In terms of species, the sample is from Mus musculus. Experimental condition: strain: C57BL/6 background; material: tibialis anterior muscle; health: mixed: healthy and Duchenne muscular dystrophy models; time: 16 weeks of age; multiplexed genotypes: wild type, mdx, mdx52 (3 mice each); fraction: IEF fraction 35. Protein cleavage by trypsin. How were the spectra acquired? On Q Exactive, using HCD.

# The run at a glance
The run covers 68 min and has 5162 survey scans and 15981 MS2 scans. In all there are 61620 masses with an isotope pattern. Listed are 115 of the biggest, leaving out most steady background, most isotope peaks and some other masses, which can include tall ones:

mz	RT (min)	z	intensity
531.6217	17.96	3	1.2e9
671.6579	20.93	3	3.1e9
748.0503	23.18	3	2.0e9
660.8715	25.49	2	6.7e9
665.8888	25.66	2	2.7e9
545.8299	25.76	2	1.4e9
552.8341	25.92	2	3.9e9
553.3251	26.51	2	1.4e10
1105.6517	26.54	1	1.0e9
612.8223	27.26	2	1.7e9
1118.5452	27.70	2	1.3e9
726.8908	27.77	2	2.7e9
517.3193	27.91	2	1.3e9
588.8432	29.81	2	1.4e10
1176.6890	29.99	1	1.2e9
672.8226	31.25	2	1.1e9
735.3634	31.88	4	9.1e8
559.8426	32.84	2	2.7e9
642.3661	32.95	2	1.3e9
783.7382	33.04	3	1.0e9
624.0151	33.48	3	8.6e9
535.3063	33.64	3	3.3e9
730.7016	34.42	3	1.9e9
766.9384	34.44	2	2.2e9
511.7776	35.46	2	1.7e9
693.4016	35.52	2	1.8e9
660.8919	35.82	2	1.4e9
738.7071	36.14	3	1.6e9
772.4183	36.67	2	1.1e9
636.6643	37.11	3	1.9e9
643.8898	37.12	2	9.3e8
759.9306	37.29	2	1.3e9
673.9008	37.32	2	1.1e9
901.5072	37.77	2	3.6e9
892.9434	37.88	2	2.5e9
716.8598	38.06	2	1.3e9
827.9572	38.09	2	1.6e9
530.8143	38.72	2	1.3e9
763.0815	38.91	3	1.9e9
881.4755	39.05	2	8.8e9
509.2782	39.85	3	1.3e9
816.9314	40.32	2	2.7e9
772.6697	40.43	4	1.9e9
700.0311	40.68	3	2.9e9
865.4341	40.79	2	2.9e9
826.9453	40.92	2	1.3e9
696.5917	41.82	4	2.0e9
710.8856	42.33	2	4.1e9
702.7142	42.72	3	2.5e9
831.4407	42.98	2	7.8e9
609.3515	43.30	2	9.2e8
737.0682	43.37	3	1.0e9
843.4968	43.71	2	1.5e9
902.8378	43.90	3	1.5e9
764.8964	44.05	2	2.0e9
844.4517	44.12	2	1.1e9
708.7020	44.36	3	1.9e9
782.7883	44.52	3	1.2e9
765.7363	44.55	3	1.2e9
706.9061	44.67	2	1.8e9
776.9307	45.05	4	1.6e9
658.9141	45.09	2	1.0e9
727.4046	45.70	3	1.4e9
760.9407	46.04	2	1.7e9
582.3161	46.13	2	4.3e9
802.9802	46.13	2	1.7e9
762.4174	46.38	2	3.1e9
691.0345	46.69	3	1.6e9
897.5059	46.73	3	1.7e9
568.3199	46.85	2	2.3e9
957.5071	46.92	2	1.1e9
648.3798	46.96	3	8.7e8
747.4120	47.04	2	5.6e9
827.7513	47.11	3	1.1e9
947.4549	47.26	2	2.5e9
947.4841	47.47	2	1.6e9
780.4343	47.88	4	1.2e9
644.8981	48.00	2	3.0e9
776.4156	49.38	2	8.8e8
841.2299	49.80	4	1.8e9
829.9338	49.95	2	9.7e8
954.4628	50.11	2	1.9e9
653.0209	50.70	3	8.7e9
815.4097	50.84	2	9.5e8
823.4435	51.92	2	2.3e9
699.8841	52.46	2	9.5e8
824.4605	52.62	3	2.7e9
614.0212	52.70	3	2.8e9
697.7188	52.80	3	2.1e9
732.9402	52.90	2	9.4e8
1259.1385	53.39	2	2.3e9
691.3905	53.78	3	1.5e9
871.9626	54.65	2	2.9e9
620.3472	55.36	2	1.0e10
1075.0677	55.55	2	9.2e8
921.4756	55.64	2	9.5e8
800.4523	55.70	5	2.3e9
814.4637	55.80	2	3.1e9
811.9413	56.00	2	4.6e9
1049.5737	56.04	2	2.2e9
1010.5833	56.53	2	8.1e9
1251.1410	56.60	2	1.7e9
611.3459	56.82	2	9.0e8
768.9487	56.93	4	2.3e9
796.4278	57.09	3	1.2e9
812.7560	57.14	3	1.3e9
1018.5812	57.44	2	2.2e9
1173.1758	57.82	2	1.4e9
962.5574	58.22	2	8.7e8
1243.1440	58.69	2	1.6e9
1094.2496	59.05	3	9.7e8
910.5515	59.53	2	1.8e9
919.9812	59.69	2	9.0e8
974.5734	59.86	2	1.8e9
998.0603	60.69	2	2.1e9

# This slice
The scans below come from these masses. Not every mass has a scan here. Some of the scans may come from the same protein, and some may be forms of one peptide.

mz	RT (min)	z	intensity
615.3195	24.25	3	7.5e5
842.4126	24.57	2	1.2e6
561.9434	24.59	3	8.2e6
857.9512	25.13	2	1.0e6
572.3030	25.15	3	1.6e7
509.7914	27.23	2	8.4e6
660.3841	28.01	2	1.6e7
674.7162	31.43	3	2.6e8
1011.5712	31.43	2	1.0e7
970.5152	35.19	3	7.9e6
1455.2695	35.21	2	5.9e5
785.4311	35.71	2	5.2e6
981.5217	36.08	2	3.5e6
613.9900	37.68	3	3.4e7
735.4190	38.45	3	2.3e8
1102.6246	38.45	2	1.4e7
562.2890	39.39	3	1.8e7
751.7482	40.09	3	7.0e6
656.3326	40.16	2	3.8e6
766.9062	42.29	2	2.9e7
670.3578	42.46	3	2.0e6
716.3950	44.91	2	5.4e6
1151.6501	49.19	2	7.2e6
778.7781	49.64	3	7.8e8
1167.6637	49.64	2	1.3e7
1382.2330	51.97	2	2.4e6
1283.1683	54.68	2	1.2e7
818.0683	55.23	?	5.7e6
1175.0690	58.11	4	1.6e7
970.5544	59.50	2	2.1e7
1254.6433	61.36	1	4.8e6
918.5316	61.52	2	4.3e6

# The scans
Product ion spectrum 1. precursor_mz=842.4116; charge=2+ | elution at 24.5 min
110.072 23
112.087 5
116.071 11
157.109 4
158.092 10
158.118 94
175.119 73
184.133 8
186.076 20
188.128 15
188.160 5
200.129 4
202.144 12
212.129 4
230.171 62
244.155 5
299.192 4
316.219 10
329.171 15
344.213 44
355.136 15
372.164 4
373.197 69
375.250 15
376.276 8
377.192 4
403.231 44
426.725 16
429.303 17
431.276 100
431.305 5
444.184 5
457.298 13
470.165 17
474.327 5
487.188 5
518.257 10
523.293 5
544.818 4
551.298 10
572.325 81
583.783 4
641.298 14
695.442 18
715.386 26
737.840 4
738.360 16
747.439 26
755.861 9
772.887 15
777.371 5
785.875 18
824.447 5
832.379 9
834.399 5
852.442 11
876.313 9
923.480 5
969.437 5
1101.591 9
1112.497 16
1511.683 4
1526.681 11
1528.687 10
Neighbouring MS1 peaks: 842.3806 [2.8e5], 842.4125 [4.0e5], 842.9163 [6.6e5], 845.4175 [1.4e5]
Assignment: [TMT6plex]-NIDE[Methyl]HANEDVER
P(correct): 90%
Protein: Ras-related protein Rab-10 (Rab10, P61027)
Matched peaks: 110.072 is Imm-H; 112.087 is Imm-R-NH3; 157.109 is y1-H2O; 158.092 is y1-NH3; 175.119 is y1; 230.171 is whole tag; 316.219 is a1; 344.213 is b1; 403.231 is y3; 429.303 is a2; 457.298 is b2; 518.257 is y4; 572.325 is b3; 583.783 is b8(2+); 641.298 is b9(2+); 715.386 is b4; 824.447 is a5; 832.379 is y7; 852.442 is b5; 923.480 is b6; 969.437 is y8; 1112.497 is y9

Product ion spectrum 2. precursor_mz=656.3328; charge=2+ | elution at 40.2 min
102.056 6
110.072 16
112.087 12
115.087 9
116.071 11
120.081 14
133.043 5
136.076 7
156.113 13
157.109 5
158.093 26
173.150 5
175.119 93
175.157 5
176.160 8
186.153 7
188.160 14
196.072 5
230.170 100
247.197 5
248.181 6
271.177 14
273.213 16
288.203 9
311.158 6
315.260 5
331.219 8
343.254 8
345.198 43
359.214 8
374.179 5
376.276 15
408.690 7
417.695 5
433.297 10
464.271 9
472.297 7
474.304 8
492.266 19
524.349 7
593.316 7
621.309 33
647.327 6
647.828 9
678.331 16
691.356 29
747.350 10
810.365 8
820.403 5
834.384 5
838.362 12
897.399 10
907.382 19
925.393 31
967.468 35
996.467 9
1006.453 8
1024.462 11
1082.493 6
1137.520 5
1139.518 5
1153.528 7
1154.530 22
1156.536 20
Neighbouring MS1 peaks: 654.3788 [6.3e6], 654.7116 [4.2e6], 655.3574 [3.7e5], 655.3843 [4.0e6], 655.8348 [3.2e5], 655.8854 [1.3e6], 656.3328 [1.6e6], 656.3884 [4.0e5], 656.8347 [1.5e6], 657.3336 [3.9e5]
Assignment: [TMT6plex]-DFEGC[Carbamidomethyl]SVLR
P(correct): 99%
Protein: Tyrosine-protein phosphatase non-receptor type 23 (Ptpn23, Q6PB44)
Matched peaks: 102.056 is Imm-E; 112.087 is Imm-R-NH3; 120.081 is Imm-F; 133.043 is Imm-C(cam); 157.109 is y1-H2O; 158.093 is y1-NH3; 175.119 is y1; 230.170 is whole tag; 271.177 is y2-NH3; 288.203 is y2; 345.198 is b1; 464.271 is a2; 474.304 is y4; 492.266 is b2; 593.316 is a3; 621.309 is b3; 647.327 is precursor-H2O(2+); 647.828 is precursor-H2O(2+) 13C; 678.331 is b4; 691.356 is y6; 810.365 is a5; 820.403 is y7; 838.362 is b5; 897.399 is a6; 907.382 is b6-H2O; 925.393 is b6; 967.468 is y8; 996.467 is a7; 1006.453 is b7-H2O; 1024.462 is b7

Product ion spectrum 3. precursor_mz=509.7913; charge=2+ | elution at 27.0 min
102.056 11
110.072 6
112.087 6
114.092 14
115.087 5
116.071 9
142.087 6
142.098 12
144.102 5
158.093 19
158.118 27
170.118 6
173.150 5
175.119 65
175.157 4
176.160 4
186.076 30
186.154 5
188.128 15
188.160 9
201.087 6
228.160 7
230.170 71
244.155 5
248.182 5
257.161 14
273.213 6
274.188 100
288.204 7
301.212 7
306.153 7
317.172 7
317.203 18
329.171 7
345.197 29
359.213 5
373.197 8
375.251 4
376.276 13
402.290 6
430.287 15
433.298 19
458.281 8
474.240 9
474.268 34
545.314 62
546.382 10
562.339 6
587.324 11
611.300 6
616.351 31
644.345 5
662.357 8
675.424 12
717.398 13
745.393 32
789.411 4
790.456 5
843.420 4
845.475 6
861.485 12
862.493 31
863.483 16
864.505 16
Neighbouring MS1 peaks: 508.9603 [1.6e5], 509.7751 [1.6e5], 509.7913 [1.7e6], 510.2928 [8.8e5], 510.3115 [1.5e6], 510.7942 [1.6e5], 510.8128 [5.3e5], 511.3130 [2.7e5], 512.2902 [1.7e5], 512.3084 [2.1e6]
Assignment: [TMT6plex]-SIDAEVR
P(correct): 98%
Protein: Plakophilin-4 (Pkp4, Q68FH0)
Matched peaks: 102.056 is Imm-E; 112.087 is Imm-R-NH3; 158.093 is y1-NH3; 175.119 is y1; 201.087 is internal AE; 230.170 is whole tag; 257.161 is y2-NH3; 274.188 is y2; 317.203 is b1; 402.290 is a2; 430.287 is b2; 474.268 is y4; 545.314 is b3; 616.351 is b4; 717.398 is a5; 745.393 is b5

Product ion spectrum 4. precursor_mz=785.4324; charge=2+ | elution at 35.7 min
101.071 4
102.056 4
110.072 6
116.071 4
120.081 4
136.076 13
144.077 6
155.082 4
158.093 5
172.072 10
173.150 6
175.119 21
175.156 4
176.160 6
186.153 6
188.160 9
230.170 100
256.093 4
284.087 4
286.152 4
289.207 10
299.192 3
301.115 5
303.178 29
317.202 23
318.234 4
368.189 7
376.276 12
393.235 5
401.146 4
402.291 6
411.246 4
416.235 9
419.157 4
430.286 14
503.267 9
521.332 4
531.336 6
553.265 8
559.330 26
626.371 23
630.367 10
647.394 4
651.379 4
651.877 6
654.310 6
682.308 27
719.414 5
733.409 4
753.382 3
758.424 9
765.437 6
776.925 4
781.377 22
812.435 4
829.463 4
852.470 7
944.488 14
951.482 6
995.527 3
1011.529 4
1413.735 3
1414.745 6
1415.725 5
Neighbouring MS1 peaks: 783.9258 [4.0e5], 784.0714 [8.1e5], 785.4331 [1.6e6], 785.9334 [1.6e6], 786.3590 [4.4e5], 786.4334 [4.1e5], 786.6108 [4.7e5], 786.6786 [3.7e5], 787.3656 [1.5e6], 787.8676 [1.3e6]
Assignment: [TMT6plex]-SLEAQADK[TMT6plex]YS
P(correct): 99%
Protein: Tropomyosin beta chain (Tpm2, P58774)
Matched peaks: 101.071 is Imm-Q; 102.056 is Imm-E; 136.076 is Imm-Y; 230.170 is whole tag; 289.207 is a1; 317.202 is b1; 402.291 is a2; 430.286 is b2; 531.336 is a3; 559.330 is b3; 626.371 is y3; 630.367 is b4; 651.379 is b8(2+); 758.424 is b5; 776.925 is precursor-NH3(2+); 812.435 is y5; 829.463 is b6; 944.488 is b7; 1011.529 is y7

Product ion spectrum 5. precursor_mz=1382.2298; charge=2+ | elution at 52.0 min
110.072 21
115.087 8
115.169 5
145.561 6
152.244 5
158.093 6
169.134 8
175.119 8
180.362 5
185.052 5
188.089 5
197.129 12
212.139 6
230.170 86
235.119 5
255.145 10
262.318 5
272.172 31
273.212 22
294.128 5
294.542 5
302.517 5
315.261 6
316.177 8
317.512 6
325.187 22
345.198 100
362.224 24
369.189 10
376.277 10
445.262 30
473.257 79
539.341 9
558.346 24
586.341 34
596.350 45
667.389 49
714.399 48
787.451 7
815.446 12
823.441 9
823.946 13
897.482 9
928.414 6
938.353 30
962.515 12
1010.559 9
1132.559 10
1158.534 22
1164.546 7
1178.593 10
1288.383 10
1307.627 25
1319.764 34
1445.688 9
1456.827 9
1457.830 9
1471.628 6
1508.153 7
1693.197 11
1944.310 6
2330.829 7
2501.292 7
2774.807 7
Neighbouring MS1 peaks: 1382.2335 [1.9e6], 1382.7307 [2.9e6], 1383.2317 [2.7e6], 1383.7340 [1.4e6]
Assignment: [TMT6plex]-DQLQTFSEEHPVLLTEAPLNPR
P(correct): 99%
Protein: Alpha-centractin (Actr1a, P61164)
Matched peaks: 110.072 is Imm-H; 158.093 is y1-NH3; 169.134 is internal PV-CO; 175.119 is y1; 197.129 is internal PV; 230.170 is whole tag; 235.119 is internal HP; 255.145 is y2-NH3; 272.172 is y2; 325.187 is internal PLN; 345.198 is b1; 369.189 is y3-NH3; 445.262 is a2; 473.257 is b2; 558.346 is a3; 586.341 is b3; 596.350 is y5; 667.389 is y6; 714.399 is b4; 787.451 is a5; 815.446 is b5; 897.482 is y8; 962.515 is b6; 1010.559 is y9; 1178.593 is b8; 1307.627 is b9; 1319.764 is y12; 1456.827 is y13; 1457.830 is y13 13C

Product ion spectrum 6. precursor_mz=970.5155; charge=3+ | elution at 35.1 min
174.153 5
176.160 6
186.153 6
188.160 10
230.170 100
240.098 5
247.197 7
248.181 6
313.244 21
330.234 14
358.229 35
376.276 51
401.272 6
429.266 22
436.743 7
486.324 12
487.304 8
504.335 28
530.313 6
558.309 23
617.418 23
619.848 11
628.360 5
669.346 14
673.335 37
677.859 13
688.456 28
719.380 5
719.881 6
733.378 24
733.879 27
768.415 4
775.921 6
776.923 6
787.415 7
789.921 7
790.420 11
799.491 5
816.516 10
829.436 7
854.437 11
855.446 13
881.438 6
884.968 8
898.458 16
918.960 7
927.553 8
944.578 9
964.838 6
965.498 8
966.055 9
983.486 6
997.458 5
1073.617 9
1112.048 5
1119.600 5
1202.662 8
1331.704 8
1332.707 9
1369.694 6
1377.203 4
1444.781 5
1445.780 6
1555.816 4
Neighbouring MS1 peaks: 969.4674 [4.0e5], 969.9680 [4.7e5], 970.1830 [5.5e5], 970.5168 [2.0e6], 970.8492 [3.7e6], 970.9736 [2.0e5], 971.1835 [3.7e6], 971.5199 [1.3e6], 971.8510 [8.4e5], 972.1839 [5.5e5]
Assignment: [TMT6plex]-QAEDRC[Trioxidation]K[TMT6plex]QLEEEQQALQK[TMT6plex]
P(correct): 90%
Protein: Tropomyosin beta chain (Tpm2, P58774)
Matched peaks: 230.170 is whole tag; 330.234 is a1; 358.229 is b1; 376.276 is y1; 401.272 is a2; 429.266 is b2; 486.324 is y2-H2O; 487.304 is y2-NH3; 504.335 is y2; 530.313 is a3; 558.309 is b3; 617.418 is y3; 669.346 is b7(2+); 673.335 is b4; 688.456 is y4; 733.378 is b8(2+); 733.879 is b8(2+) 13C; 789.921 is b9(2+); 790.420 is b9(2+) 13C; 799.491 is y5-NH3; 816.516 is y5; 829.436 is b5; 854.437 is b10(2+); 918.960 is b11(2+); 927.553 is y6-NH3; 944.578 is y6; 964.838 is precursor-NH3(3+); 983.486 is b12(2+); 1073.617 is y7; 1202.662 is y8; 1331.704 is y9; 1332.707 is y9 13C; 1444.781 is y10; 1445.780 is y10 13C; 1555.816 is y11-NH3

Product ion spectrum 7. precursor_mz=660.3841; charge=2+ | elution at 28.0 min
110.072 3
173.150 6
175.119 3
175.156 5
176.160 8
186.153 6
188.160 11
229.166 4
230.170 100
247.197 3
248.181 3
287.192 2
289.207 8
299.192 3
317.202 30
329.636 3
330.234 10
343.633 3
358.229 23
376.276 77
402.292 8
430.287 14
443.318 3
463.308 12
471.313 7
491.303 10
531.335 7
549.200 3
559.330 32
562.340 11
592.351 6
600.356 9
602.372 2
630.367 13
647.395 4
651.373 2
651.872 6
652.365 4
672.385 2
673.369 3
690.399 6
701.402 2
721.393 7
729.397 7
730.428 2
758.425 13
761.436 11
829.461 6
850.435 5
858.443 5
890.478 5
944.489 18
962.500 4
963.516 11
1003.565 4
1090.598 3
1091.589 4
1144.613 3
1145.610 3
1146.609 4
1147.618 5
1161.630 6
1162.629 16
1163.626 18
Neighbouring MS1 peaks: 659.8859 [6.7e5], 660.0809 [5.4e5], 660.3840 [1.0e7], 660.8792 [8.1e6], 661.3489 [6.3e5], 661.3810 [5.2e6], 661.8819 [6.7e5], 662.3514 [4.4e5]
Against scan 4, this peptide measures about 250.10 Da lighter. Shared peaks include that scan's b1, b2, b3, b4, b5, b6 and b7. Shifted by that mass: that scan's y3 to 376.276 (y1 here), y5 to 562.340 (y3 here), y7 to 761.436 (y5 here).
Assignment: [TMT6plex]-SLEAQADK[TMT6plex]
P(correct): 99%
Protein: Tropomyosin beta chain (Tpm2, P58774)
Matched peaks: 230.170 is whole tag; 289.207 is a1; 317.202 is b1; 376.276 is y1; 402.292 is a2; 430.287 is b2; 491.303 is y2; 531.335 is a3; 559.330 is b3; 562.340 is y3; 602.372 is a4; 630.367 is b4; 651.373 is precursor-H2O(2+); 651.872 is precursor-NH3(2+); 672.385 is y4-H2O; 673.369 is y4-NH3; 690.399 is y4; 730.428 is a5; 758.425 is b5; 761.436 is y5; 829.461 is b6; 890.478 is y6; 944.489 is b7; 1003.565 is y7
Likely also present: [TMT6plex]-QLEEESK[TMT6plex] (2+, m/z 660.88): 463.308 is y2; 471.313 is b2; 592.351 is y3; 600.356 is b3; 721.393 is y4; 729.397 is b4; 850.435 is y5; 858.443 is b5; 963.516 is y6

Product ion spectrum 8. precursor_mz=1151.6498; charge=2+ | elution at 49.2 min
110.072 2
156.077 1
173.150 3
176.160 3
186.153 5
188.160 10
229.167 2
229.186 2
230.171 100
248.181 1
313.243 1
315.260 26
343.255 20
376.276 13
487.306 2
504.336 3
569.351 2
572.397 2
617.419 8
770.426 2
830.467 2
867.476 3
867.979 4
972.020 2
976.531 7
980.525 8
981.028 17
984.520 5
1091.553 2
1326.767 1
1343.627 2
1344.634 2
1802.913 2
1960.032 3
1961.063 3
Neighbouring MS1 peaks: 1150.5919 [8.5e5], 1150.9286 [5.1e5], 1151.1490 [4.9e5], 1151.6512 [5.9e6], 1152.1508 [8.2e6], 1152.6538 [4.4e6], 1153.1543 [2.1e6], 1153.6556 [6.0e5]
Assignment: [TMT6plex]-IPEGEK[TMT6plex]VDFD[Dehydrated]DIQK[TMT6plex]
P(correct): 45%
Alternative assignments: [TMT6plex]-IPEGEK[TMT6plex]VDFDD[Dehydrated]IQK[TMT6plex] - 45%
Too few site-determining ions to place the modification firmly.
Protein: Troponin T, fast skeletal muscle (Tnnt3, Q9QZ47)
Matched peaks (best match): 230.171 is whole tag; 315.260 is a1; 343.255 is b1; 376.276 is y1; 487.306 is y2-NH3; 504.336 is y2; 569.351 is b3; 617.419 is y3; 770.426 is internal PEGEK[TMT6plex]; 867.476 is y11(2+); 867.979 is y11(2+) 13C; 972.020 is y13-NH3(2+); 976.531 is y6; 980.525 is y13(2+); 981.028 is y13(2+) 13C; 1091.553 is y7; 1326.767 is b8; 1960.032 is y13

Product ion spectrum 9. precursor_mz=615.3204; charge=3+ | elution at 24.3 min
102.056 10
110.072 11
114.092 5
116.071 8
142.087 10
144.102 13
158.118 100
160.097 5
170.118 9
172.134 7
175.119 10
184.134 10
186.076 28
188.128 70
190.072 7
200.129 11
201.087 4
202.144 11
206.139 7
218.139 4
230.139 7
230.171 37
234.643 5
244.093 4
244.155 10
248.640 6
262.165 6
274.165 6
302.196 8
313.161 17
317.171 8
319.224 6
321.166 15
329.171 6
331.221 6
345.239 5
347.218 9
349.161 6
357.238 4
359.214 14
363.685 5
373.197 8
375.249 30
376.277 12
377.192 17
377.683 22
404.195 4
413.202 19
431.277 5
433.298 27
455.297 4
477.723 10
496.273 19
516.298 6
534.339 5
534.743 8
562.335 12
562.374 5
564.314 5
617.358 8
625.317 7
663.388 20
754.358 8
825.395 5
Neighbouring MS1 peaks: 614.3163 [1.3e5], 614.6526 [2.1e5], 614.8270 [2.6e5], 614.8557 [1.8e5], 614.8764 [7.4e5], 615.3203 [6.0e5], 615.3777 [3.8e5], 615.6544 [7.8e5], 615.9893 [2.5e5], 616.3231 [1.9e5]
Assignment: [TMT6plex]-EHEEAENITEGK[TMT6plex]
P(correct): 99%
Protein: Solute carrier family 12 member 6 (Slc12a6, Q924N4)
Matched peaks: 102.056 is Imm-E; 110.072 is Imm-H; 230.171 is whole tag; 248.640 is b2(2+); 313.161 is b3(2+); 331.221 is a1; 359.214 is b1; 376.277 is y1; 377.683 is b4(2+); 404.195 is b5-H2O(2+); 413.202 is b5(2+); 433.298 is y2; 477.723 is b6(2+); 496.273 is b2; 534.743 is b7(2+); 562.335 is y3; 625.317 is b3; 663.388 is y4; 754.358 is b4; 825.395 is b5

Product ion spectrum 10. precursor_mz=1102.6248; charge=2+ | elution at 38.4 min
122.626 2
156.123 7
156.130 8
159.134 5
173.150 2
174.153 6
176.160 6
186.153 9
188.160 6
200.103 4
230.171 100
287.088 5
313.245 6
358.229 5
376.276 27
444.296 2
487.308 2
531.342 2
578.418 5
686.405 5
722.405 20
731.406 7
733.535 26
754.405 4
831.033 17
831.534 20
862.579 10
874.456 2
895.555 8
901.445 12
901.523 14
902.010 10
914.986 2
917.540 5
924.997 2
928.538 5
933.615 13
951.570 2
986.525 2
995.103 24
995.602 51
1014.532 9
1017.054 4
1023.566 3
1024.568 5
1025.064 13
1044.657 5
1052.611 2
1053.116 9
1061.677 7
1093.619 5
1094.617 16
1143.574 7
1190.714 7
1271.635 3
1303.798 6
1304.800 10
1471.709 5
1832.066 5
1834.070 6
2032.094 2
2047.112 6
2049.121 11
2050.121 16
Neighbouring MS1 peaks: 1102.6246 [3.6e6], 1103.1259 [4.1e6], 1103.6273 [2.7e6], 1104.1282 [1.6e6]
Assignment: [TMT6plex]-DAQEK[Succinyl]LEQAEK[TMT6plex]K[TMT6plex]
P(correct): 85%
Protein: Tropomyosin beta chain (Tpm2, P58774)
Matched peaks: 230.171 is whole tag; 376.276 is y1; 686.405 is internal QAEK[TMT6plex]; 733.535 is y2; 862.579 is y3; 901.445 is b5; 914.986 is b11(2+); 933.615 is y4; 1014.532 is b6; 1044.657 is y5-NH3; 1061.677 is y5; 1093.619 is precursor-H2O(2+); 1143.574 is b7; 1190.714 is y6; 1271.635 is b8; 1303.798 is y7; 1304.800 is y7 13C; 1471.709 is b10

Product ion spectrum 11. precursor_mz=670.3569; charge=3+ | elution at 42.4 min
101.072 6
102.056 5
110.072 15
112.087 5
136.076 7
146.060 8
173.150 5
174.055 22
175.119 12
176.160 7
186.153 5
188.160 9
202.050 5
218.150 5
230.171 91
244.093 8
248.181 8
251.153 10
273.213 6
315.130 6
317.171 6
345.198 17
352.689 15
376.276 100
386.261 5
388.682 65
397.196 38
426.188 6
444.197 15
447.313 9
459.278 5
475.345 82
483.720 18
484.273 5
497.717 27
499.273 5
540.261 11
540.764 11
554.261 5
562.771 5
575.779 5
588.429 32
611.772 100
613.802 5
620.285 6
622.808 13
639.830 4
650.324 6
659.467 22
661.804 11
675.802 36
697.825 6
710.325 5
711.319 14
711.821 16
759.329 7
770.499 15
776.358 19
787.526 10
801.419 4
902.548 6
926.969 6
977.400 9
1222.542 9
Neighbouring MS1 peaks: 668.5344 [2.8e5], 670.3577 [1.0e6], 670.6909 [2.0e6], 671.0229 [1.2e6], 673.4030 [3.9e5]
Assignment: [TMT6plex]-DRC[Carbamidomethyl]DW[Dioxidation]IDQAIVK[TMT6plex]
P(correct): 90%
Protein: Dystonin (Dst, Q91ZU6)
Matched peaks: 101.072 is Imm-Q; 112.087 is Imm-R-NH3; 230.171 is whole tag; 244.093 is internal DQ; 251.153 is b2(2+); 315.130 is internal DQA; 345.198 is b1; 376.276 is y1; 388.682 is b4(2+); 475.345 is y2; 484.273 is b2-NH3; 497.717 is b5(2+); 554.261 is b6(2+); 588.429 is y3; 611.772 is b7(2+); 659.467 is y4; 675.802 is b8(2+); 711.319 is b9(2+); 711.821 is b9(2+) 13C; 759.329 is b4-NH3; 770.499 is y5-NH3; 776.358 is b4; 787.526 is y5; 902.548 is y6; 977.400 is b5-NH3; 1222.542 is b7

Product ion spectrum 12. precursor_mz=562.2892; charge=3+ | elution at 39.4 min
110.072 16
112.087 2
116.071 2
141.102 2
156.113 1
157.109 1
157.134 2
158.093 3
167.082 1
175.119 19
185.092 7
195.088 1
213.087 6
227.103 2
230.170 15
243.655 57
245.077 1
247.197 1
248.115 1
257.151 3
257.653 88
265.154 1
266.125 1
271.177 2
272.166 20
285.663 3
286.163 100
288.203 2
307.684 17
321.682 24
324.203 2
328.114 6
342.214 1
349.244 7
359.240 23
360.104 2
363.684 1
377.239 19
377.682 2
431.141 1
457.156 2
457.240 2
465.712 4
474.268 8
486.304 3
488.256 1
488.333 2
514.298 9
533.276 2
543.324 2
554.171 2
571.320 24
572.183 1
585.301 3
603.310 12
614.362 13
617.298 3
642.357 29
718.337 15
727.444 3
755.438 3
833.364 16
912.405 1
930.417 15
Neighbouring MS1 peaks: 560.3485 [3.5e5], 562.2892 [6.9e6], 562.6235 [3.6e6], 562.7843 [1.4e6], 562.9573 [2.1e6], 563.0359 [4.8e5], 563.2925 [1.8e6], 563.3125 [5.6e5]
Assignment: [TMT6plex]-FHGALPDDEDALR
P(correct): 99%
Protein: Dystonin (Dst, Q91ZU6)
Matched peaks: 110.072 is Imm-H; 112.087 is Imm-R-NH3; 157.109 is y1-H2O; 158.093 is y1-NH3; 175.119 is y1; 185.092 is internal PD-CO; 195.088 is internal HG; 213.087 is internal PD; 230.170 is whole tag; 245.077 is internal DE; 257.653 is b2(2+); 266.125 is internal HGA; 271.177 is y2-NH3; 286.163 is b3(2+); 288.203 is y2; 321.682 is b4(2+); 328.114 is internal PDD; 342.214 is y3-NH3; 349.244 is a1; 359.240 is y3; 360.104 is internal DDE; 377.239 is b1; 431.141 is internal DEDA; 457.156 is internal PDDE; 457.240 is y4-NH3; 465.712 is y8(2+); 474.268 is y4; 486.304 is a2; 514.298 is b2; 543.324 is a3; 571.320 is b3; 572.183 is internal PDDED; 585.301 is y5-H2O; 603.310 is y5; 614.362 is a4; 642.357 is b4; 718.337 is y6; 727.444 is a5; 755.438 is b5; 833.364 is y7; 912.405 is y8-H2O; 930.417 is y8

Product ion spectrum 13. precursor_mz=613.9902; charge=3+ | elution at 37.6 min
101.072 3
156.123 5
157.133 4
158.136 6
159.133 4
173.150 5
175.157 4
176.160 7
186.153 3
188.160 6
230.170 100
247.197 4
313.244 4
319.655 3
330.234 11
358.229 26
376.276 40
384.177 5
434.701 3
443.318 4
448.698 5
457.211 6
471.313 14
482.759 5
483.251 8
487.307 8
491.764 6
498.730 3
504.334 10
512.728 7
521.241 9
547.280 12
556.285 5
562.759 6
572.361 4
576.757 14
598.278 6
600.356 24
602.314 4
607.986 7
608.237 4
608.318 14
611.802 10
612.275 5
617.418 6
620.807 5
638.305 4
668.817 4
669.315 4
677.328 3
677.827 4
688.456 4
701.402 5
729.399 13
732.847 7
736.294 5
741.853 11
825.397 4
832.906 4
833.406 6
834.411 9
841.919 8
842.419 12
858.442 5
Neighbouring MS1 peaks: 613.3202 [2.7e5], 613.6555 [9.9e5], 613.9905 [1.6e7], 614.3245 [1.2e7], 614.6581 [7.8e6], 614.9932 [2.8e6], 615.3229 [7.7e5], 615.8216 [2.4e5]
Assignment: unassigned

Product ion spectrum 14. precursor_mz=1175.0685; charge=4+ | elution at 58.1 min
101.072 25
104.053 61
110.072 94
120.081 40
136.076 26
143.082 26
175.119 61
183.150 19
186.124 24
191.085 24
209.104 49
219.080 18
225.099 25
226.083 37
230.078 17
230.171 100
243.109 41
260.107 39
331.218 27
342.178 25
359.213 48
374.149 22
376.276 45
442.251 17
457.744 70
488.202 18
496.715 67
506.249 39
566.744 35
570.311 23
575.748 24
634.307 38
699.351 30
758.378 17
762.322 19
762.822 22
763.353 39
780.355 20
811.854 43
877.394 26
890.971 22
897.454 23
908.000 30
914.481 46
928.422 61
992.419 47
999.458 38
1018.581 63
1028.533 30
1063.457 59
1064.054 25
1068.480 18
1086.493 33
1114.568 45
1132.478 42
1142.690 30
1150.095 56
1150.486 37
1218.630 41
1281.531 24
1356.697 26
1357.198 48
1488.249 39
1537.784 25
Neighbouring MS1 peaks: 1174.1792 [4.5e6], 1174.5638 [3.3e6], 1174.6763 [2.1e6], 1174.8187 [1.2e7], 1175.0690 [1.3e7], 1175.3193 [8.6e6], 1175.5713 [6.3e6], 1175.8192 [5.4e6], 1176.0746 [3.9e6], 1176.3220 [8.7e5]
Assignment: [TMT6plex]-EM[Oxidation]QENDASMQNVVFDYLHATAFQGTPLAQAVEGPSENVRR isolated at M+2
P(correct): 90%
Protein: Cytochrome b-c1 complex subunit 1, mitochondrial (Uqcrc1, Q9CZ13)
Matched peaks: 101.072 is Imm-Q; 104.053 is Imm-M; 110.072 is Imm-H; 120.081 is Imm-F; 136.076 is Imm-Y; 175.119 is y1; 191.085 is internal SM-CO; 209.104 is internal HA; 219.080 is internal SM; 230.078 is internal ND; 230.171 is whole tag; 243.109 is internal QN; 260.107 is internal MQ; 331.218 is y2; 342.178 is internal QNV; 359.213 is b1; 374.149 is internal MQN; 442.251 is b2-CH4SO; 457.744 is y8(2+); 506.249 is b2; 570.311 is b3-CH4SO; 634.307 is b3; 699.351 is b4-CH4SO; 763.353 is b4; 877.394 is b5; 890.971 is y17(2+); 897.454 is y8-NH3; 914.481 is y8; 928.422 is b6-CH4SO; 992.419 is b6; 999.458 is b7-CH4SO; 1028.533 is y19(2+); 1063.457 is b7; 1064.054 is y20(2+); 1086.493 is b8-CH4SO; 1114.568 is y21(2+); 1132.478 is b8-H2O; 1150.095 is y22(2+); 1150.486 is b8; 1218.630 is y23(2+); 1281.531 is b9; 1356.697 is y25(2+); 1357.198 is y25(2+) 13C

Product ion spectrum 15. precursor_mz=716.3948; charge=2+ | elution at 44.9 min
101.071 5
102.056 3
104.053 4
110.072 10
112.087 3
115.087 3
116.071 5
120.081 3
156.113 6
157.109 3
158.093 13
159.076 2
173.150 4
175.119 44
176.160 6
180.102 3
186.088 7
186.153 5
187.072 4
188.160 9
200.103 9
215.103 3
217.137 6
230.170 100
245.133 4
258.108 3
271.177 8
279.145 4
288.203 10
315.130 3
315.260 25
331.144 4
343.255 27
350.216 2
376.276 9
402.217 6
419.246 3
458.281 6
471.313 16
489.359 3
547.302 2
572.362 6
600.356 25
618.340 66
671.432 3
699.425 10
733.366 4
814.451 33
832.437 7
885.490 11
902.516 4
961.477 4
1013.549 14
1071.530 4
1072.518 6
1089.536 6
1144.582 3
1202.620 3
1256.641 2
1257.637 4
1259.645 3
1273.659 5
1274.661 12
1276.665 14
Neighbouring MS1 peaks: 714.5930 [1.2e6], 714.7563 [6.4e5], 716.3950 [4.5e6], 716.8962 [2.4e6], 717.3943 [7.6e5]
Assignment: [TMT6plex]-IQEVDAQMLR
P(correct): 99%
Protein: Cytochrome b-c1 complex subunit 1, mitochondrial (Uqcrc1, Q9CZ13)
Matched peaks: 101.071 is Imm-Q; 102.056 is Imm-E; 104.053 is Imm-M; 112.087 is Imm-R-NH3; 157.109 is y1-H2O; 158.093 is y1-NH3; 159.076 is internal DA-CO; 175.119 is y1; 187.072 is internal DA; 200.103 is internal AQ; 215.103 is internal VD; 217.137 is internal ML-CO; 230.170 is whole tag; 245.133 is internal ML; 258.108 is internal QE; 271.177 is y2-NH3; 288.203 is y2; 315.130 is internal DAQ; 315.260 is a1; 331.144 is internal AQM; 343.255 is b1; 402.217 is y3-NH3; 419.246 is y3; 471.313 is b2; 547.302 is y4; 572.362 is a3; 600.356 is b3; 618.340 is y5; 671.432 is a4; 699.425 is b4; 733.366 is y6; 814.451 is b5; 832.437 is y7; 885.490 is b6; 961.477 is y8; 1013.549 is b7; 1071.530 is y9-H2O; 1072.518 is y9-NH3; 1089.536 is y9; 1144.582 is b8

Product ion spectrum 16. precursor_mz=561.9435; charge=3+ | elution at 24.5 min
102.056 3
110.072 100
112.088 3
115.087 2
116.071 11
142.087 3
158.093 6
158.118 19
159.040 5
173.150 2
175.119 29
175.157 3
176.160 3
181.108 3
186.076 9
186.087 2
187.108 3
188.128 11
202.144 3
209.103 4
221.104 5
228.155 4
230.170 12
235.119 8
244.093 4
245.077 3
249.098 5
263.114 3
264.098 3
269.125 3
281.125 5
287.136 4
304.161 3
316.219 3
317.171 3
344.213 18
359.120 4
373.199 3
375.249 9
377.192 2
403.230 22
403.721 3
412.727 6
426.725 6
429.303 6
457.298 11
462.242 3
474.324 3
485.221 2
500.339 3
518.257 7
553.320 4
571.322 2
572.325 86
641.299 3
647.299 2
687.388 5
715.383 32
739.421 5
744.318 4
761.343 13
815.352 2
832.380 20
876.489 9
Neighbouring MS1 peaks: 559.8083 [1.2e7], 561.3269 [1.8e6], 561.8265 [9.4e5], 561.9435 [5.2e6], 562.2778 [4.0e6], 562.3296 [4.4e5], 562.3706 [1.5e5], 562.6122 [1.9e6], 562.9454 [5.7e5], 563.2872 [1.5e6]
The same neutral mass as scan 1, in a different charge state and at about the same time. The peaks in common include that scan's b2, b3, b4, b9(2+), y1, y3, y4 and y7.
Assignment: [TMT6plex]-NIDE[Methyl]HANEDVER
P(correct): 90%
Protein: Ras-related protein Rab-10 (Rab10, P61027)
Matched peaks: 102.056 is Imm-E; 110.072 is Imm-H; 112.088 is Imm-R-NH3; 158.093 is y1-NH3; 175.119 is y1; 181.108 is internal HA-CO; 186.087 is internal AN; 209.103 is internal HA; 230.170 is whole tag; 244.093 is internal NE; 245.077 is internal ED; 263.114 is internal E[Methyl]H-H2O; 281.125 is internal E[Methyl]H; 287.136 is y2-NH3; 304.161 is y2; 316.219 is a1; 344.213 is b1; 359.120 is internal NED; 403.230 is y3; 426.725 is b5(2+); 429.303 is a2; 457.298 is b2; 462.242 is b6(2+); 485.221 is y8(2+); 518.257 is y4; 572.325 is b3; 641.299 is b9(2+); 647.299 is y5; 687.388 is a4; 715.383 is b4; 744.318 is y6-NH3; 761.343 is y6; 815.352 is y7-NH3; 832.380 is y7

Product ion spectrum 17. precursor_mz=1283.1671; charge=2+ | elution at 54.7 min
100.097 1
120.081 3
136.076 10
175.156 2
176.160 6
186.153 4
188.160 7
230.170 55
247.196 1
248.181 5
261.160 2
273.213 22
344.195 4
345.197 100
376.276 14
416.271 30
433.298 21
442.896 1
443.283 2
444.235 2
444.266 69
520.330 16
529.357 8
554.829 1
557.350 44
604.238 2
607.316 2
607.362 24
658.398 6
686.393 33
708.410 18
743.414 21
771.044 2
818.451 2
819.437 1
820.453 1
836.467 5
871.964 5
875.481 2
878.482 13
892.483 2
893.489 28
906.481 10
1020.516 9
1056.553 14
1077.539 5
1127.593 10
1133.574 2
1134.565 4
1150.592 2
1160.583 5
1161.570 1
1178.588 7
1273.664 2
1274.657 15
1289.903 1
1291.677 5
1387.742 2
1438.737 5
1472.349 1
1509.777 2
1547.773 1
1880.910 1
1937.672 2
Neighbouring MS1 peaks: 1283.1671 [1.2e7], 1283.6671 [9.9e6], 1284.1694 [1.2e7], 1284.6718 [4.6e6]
Assignment: [TMT6plex]-DVLEGYNGTIFAYGQTSSGK[TMT6plex]
P(correct): 99%
Protein: Kinesin-1 heavy chain (Kif5b, Q61768) (or a close relative)
Matched peaks: 120.081 is Imm-F; 136.076 is Imm-Y; 230.170 is whole tag; 261.160 is internal IF; 345.197 is b1; 376.276 is y1; 416.271 is a2; 433.298 is y2; 444.266 is b2; 520.330 is y3; 529.357 is a3; 557.350 is b3; 607.362 is y4; 658.398 is a4; 686.393 is b4; 708.410 is y5; 743.414 is b5; 818.451 is y6-H2O; 819.437 is y6-NH3; 836.467 is y6; 875.481 is y7-H2O; 878.482 is a6; 893.489 is y7; 906.481 is b6; 1020.516 is b7; 1056.553 is y8; 1077.539 is b8; 1127.593 is y9; 1150.592 is a9; 1160.583 is b9-H2O; 1161.570 is b9-NH3; 1178.588 is b9; 1273.664 is b10-H2O; 1274.657 is y10; 1291.677 is b10; 1387.742 is y11; 1438.737 is b11; 1509.777 is b12

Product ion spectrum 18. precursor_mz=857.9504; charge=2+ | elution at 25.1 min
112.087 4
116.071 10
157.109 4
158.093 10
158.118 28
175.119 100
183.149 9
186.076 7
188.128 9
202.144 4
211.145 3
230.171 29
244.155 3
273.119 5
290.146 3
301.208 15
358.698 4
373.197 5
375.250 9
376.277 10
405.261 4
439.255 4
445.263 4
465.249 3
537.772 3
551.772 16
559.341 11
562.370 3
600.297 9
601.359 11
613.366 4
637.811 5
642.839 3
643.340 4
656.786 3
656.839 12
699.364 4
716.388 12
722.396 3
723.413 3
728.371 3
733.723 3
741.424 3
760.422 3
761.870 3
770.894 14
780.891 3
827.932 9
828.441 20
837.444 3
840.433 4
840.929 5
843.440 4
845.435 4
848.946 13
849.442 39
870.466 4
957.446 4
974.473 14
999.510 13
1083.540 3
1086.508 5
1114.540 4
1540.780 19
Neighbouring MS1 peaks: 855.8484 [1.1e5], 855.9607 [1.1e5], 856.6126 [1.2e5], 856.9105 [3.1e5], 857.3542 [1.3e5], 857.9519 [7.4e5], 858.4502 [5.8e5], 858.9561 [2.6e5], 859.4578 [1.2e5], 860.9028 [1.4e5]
Assignment: [TMT6plex]-AGSRDEEQPLLDR
P(correct): 99%
Protein: SUN domain-containing protein 1 (Sun1, Q9D666)
Matched peaks: 112.087 is Imm-R-NH3; 157.109 is y1-H2O; 158.093 is y1-NH3; 175.119 is y1; 183.149 is internal PL-CO; 211.145 is internal PL; 230.171 is whole tag; 273.119 is y2-NH3; 290.146 is y2; 301.208 is b1; 439.255 is internal PLLD; 445.263 is b3; 551.772 is b8(2+); 600.297 is b9(2+); 601.359 is b4; 613.366 is y5; 656.839 is b10(2+); 699.364 is b5-NH3; 716.388 is b5; 723.413 is y6-H2O; 741.424 is y6; 770.894 is b12(2+); 845.435 is b6; 848.946 is precursor-H2O(2+); 849.442 is precursor-NH3(2+); 870.466 is y7; 957.446 is b7-NH3; 974.473 is b7; 999.510 is y8; 1114.540 is y9; 1540.780 is b12

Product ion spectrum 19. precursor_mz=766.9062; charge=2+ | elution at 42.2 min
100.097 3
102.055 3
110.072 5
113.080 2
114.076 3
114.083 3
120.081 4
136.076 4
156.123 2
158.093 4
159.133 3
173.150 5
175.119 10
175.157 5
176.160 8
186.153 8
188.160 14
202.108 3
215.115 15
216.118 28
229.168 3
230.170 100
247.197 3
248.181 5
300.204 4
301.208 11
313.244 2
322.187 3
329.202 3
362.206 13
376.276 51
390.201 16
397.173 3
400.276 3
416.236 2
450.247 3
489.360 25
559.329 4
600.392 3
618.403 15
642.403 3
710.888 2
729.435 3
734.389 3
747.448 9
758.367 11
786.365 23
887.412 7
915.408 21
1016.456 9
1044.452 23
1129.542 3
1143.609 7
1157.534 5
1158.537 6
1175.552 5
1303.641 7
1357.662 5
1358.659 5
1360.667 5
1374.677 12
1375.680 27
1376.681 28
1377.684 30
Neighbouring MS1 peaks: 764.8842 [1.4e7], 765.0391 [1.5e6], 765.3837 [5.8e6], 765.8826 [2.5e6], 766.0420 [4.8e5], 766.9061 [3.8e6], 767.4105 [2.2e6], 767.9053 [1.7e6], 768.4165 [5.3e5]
Assignment: [TMT6plex]-C[Carbamidomethyl]GD[Dehydrated]LEEELK[TMT6plex]
P(correct): 75%
Alternative assignments: [TMT6plex]-C[Carbamidomethyl]GDLE[Dehydrated]EELK[TMT6plex] - 10%
Too few site-determining ions to place the modification firmly.
Protein: Tropomyosin beta chain (Tpm2, P58774) (or a close relative)
Matched peaks (best match): 102.055 is Imm-E; 230.170 is whole tag; 362.206 is a1; 376.276 is y1; 390.201 is b1; 397.173 is internal GD[Dehydrated]LE; 489.360 is y2; 600.392 is y3-H2O; 618.403 is y3; 729.435 is y4-H2O; 747.448 is y4; 758.367 is a5; 786.365 is b5; 887.412 is a6; 915.408 is b6; 1016.456 is a7; 1044.452 is b7; 1129.542 is a8; 1143.609 is y8; 1157.534 is b8; 1158.537 is b8 13C

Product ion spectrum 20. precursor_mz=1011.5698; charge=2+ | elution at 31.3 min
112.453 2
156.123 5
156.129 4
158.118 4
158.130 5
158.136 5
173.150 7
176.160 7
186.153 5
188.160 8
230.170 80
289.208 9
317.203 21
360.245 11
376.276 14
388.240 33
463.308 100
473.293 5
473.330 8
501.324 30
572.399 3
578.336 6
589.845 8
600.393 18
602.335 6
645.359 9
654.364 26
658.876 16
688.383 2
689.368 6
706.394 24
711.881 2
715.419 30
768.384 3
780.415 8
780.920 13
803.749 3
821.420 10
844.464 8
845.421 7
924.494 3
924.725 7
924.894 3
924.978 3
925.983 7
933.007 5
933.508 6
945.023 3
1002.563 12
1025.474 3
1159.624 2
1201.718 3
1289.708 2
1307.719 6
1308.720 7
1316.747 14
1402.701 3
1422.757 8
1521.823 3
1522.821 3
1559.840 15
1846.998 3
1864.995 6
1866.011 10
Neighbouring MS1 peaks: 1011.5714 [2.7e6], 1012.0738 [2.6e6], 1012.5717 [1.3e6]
Assignment: [TMT6plex]-SALVDEK[TMT6plex]DQDSK[TMT6plex]
P(correct): 99%
Protein: Glutaredoxin-related protein 5, mitochondrial (Glrx5, Q80Y14)
Matched peaks: 230.170 is whole tag; 289.208 is a1; 317.203 is b1; 360.245 is a2; 376.276 is y1; 388.240 is b2; 463.308 is y2; 473.293 is internal K[TMT6plex]D; 473.330 is a3; 501.324 is b3; 572.399 is a4; 578.336 is y3; 589.845 is y6(2+); 600.393 is b4; 602.335 is internal DEK[TMT6plex]; 645.359 is y7-H2O(2+); 654.364 is y7(2+); 658.876 is b8(2+); 688.383 is y4-H2O; 689.368 is y4-NH3; 706.394 is y4; 711.881 is y8(2+); 715.419 is b5; 780.415 is b10(2+); 780.920 is b10(2+) 13C; 821.420 is y5; 844.464 is b6; 1002.563 is precursor-H2O(2+); 1201.718 is b7; 1289.708 is y7-H2O; 1307.719 is y7; 1308.720 is y7 13C; 1316.747 is b8; 1422.757 is y8; 1521.823 is y9; 1522.821 is y9 13C; 1559.840 is b10

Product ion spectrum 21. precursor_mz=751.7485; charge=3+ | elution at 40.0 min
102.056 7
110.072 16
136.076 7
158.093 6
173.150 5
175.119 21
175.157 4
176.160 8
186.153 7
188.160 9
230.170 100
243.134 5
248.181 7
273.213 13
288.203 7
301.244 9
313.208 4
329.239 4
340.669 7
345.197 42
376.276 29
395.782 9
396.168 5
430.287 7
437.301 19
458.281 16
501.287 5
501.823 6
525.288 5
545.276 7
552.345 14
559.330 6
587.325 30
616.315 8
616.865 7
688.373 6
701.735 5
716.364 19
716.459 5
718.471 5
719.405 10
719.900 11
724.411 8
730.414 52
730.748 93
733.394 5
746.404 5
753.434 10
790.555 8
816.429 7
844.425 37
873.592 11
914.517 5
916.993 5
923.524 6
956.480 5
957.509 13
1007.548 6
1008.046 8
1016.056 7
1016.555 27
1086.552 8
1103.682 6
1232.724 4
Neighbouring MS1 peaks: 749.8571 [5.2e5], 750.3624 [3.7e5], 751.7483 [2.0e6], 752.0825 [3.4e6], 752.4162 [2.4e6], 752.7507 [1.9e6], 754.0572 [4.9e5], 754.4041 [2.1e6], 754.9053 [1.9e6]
Assignment: [TMT6plex]-DLEEQIETEM[Oxidation]GK[TMT6plex]K[TMT6plex]
P(correct): 99%
Protein: Coiled-coil domain-containing protein 22 (Ccdc22, Q9JIG7)
Matched peaks: 102.056 is Imm-E; 230.170 is whole tag; 345.197 is b1; 376.276 is y1; 395.782 is y3(2+); 430.287 is a2; 458.281 is b2; 559.330 is a3; 587.325 is b3; 688.373 is a4; 716.364 is b4; 730.414 is precursor-CH4SO(3+); 730.748 is precursor-CH4SO(3+) 13C; 790.555 is y3; 816.429 is a5; 844.425 is b5; 873.592 is y4-CH4SO; 957.509 is b6; 1086.552 is b7; 1103.682 is y6-CH4SO; 1232.724 is y7-CH4SO

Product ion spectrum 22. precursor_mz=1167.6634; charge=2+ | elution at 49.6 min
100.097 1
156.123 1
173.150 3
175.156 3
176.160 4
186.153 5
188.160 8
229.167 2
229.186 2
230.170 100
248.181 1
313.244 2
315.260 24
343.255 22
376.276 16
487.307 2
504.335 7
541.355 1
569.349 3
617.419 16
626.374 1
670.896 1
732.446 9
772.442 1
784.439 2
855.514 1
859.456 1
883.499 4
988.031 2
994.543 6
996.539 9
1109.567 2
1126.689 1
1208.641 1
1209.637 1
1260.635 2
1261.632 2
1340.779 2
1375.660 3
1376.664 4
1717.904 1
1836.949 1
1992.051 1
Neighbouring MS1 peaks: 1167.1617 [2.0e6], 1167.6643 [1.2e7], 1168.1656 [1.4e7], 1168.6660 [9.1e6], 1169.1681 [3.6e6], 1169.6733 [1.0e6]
Assignment: [TMT6plex]-IPEGE[Methyl]K[TMT6plex]VDFDDIQK[TMT6plex]
P(correct): 90%
Protein: Troponin T, fast skeletal muscle (Tnnt3, Q9QZ47)
Matched peaks: 230.170 is whole tag; 315.260 is a1; 343.255 is b1; 376.276 is y1; 487.307 is y2-NH3; 504.335 is y2; 541.355 is a3; 569.349 is b3; 617.419 is y3; 626.374 is b4; 670.896 is b8(2+); 732.446 is y4; 784.439 is internal PEGE[Methyl]K[TMT6plex]; 859.456 is b11(2+); 883.499 is y11(2+); 988.031 is y13-NH3(2+); 994.543 is y6; 996.539 is y13(2+); 1109.567 is y7; 1126.689 is b6; 1208.641 is y8; 1209.637 is y8 13C; 1340.779 is b8; 1717.904 is b11

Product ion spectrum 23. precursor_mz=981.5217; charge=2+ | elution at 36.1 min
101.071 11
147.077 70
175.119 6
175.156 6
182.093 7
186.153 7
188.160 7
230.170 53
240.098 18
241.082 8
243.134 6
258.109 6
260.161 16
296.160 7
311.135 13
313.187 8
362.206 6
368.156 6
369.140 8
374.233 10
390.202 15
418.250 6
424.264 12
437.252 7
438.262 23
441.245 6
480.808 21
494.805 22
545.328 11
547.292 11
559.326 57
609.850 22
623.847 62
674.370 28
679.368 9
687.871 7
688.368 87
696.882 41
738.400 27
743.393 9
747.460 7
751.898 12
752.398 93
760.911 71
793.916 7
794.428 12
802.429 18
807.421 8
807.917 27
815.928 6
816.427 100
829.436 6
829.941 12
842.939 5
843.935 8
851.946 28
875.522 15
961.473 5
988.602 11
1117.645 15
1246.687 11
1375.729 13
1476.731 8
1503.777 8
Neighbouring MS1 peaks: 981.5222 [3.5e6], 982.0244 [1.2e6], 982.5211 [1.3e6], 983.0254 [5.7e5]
Assignment: [TMT6plex]-C[Carbamidomethyl]K[TMT6plex]QLEEEQQALQ
P(correct): 99%
Protein: Tropomyosin beta chain (Tpm2, P58774)
Matched peaks: 101.071 is Imm-Q; 147.077 is y1; 230.170 is whole tag; 240.098 is internal EQ-H2O; 243.134 is y2-NH3; 258.109 is internal EQ; 260.161 is y2; 313.187 is y3-H2O; 362.206 is a1; 390.202 is b1; 441.245 is y4-H2O; 623.847 is b6(2+); 679.368 is b7-H2O(2+); 688.368 is b7(2+); 743.393 is b8-H2O(2+); 747.460 is b2; 752.398 is b8(2+); 807.421 is b9-H2O(2+); 807.917 is b9-NH3(2+); 816.427 is b9(2+); 842.939 is b10-H2O(2+); 851.946 is b10(2+); 875.522 is b3; 988.602 is b4; 1117.645 is b5; 1246.687 is b6; 1375.729 is b7; 1503.777 is b8

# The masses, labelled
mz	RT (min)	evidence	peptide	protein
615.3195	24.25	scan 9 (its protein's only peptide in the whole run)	[TMT6plex]-EHEEAENITEGK[TMT6plex]	Slc12a6 (rests on one peptide)
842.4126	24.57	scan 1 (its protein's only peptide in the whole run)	[TMT6plex]-NIDE[Methyl]HANEDVER	Rab10 (rests on one peptide)
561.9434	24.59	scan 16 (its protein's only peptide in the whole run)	[TMT6plex]-NIDE[Methyl]HANEDVER	Rab10 (rests on one peptide)
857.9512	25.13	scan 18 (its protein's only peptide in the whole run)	[TMT6plex]-AGSRDEEQPLLDR	Sun1 (rests on one peptide)
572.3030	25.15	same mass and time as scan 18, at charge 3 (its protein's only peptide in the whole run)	[TMT6plex]-AGSRDEEQPLLDR	Sun1 (rests on one peptide)
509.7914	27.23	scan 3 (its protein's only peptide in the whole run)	[TMT6plex]-SIDAEVR	Pkp4 (rests on one peptide)
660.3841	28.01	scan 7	[TMT6plex]-SLEAQADK[TMT6plex]	Tpm2
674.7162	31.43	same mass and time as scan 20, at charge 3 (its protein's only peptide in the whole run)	[TMT6plex]-SALVDEK[TMT6plex]DQDSK[TMT6plex]	Glrx5 (rests on one peptide)
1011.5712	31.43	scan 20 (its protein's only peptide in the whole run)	[TMT6plex]-SALVDEK[TMT6plex]DQDSK[TMT6plex]	Glrx5 (rests on one peptide)
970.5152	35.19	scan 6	[TMT6plex]-QAEDRC[Trioxidation]K[TMT6plex]QLEEEQQALQK[TMT6plex]	Tpm2
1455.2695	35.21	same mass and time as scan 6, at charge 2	[TMT6plex]-QAEDRC[Trioxidation]K[TMT6plex]QLEEEQQALQK[TMT6plex]	Tpm2
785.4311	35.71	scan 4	[TMT6plex]-SLEAQADK[TMT6plex]YS	Tpm2
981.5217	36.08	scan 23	[TMT6plex]-C[Carbamidomethyl]K[TMT6plex]QLEEEQQALQ	Tpm2
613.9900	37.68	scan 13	unknown	-
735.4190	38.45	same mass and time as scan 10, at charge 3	[TMT6plex]-DAQEK[Succinyl]LEQAEK[TMT6plex]K[TMT6plex]	Tpm2
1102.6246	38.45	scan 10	[TMT6plex]-DAQEK[Succinyl]LEQAEK[TMT6plex]K[TMT6plex]	Tpm2
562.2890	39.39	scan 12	[TMT6plex]-FHGALPDDEDALR	Dst
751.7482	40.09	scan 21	[TMT6plex]-DLEEQIETEM[Oxidation]GK[TMT6plex]K[TMT6plex]	Ccdc22
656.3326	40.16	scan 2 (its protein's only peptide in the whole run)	[TMT6plex]-DFEGC[Carbamidomethyl]SVLR	Ptpn23 (rests on one peptide)
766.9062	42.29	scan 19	[TMT6plex]-C[Carbamidomethyl]GD[Dehydrated]LEEELK[TMT6plex] (site uncertain)	Tpm2 (or a close relative)
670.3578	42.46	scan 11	[TMT6plex]-DRC[Carbamidomethyl]DW[Dioxidation]IDQAIVK[TMT6plex]	Dst
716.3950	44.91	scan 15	[TMT6plex]-IQEVDAQMLR	Uqcrc1
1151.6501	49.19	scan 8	[TMT6plex]-IPEGEK[TMT6plex]VDFD[Dehydrated]DIQK[TMT6plex] (site uncertain)	Tnnt3
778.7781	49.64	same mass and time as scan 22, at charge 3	[TMT6plex]-IPEGE[Methyl]K[TMT6plex]VDFDDIQK[TMT6plex]	Tnnt3
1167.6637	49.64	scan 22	[TMT6plex]-IPEGE[Methyl]K[TMT6plex]VDFDDIQK[TMT6plex]	Tnnt3
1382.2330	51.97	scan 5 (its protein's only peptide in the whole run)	[TMT6plex]-DQLQTFSEEHPVLLTEAPLNPR	Actr1a (rests on one peptide)
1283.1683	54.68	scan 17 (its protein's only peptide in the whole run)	[TMT6plex]-DVLEGYNGTIFAYGQTSSGK[TMT6plex]	Kif5b (or a close relative) (rests on one peptide)
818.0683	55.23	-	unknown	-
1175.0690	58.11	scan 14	[TMT6plex]-EM[Oxidation]QENDASMQNVVFDYLHATAFQGTPLAQAVEGPSENVRR isolated at M+2	Uqcrc1
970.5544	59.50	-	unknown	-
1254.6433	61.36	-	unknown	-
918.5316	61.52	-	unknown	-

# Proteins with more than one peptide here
- Scans 4, 6, 7, 10, 19 and 23: 6 peptides of Tropomyosin beta chain (Tpm2, P58774). These scans cover residues 31-48, 66-77, 190-198 and 206-215 of its 284 residues. 1 of the peptides could also come from a close relative.
- Scans 11 and 12: 2 peptides of Dystonin (Dst, Q91ZU6). These scans cover residues 4657-4668 and 6769-6781 of its 7393 residues.
- Scans 14 and 15: 2 peptides of Cytochrome b-c1 complex subunit 1, mitochondrial (Uqcrc1, Q9CZ13). These scans cover residues 171-210 and 433-442 of its 480 residues.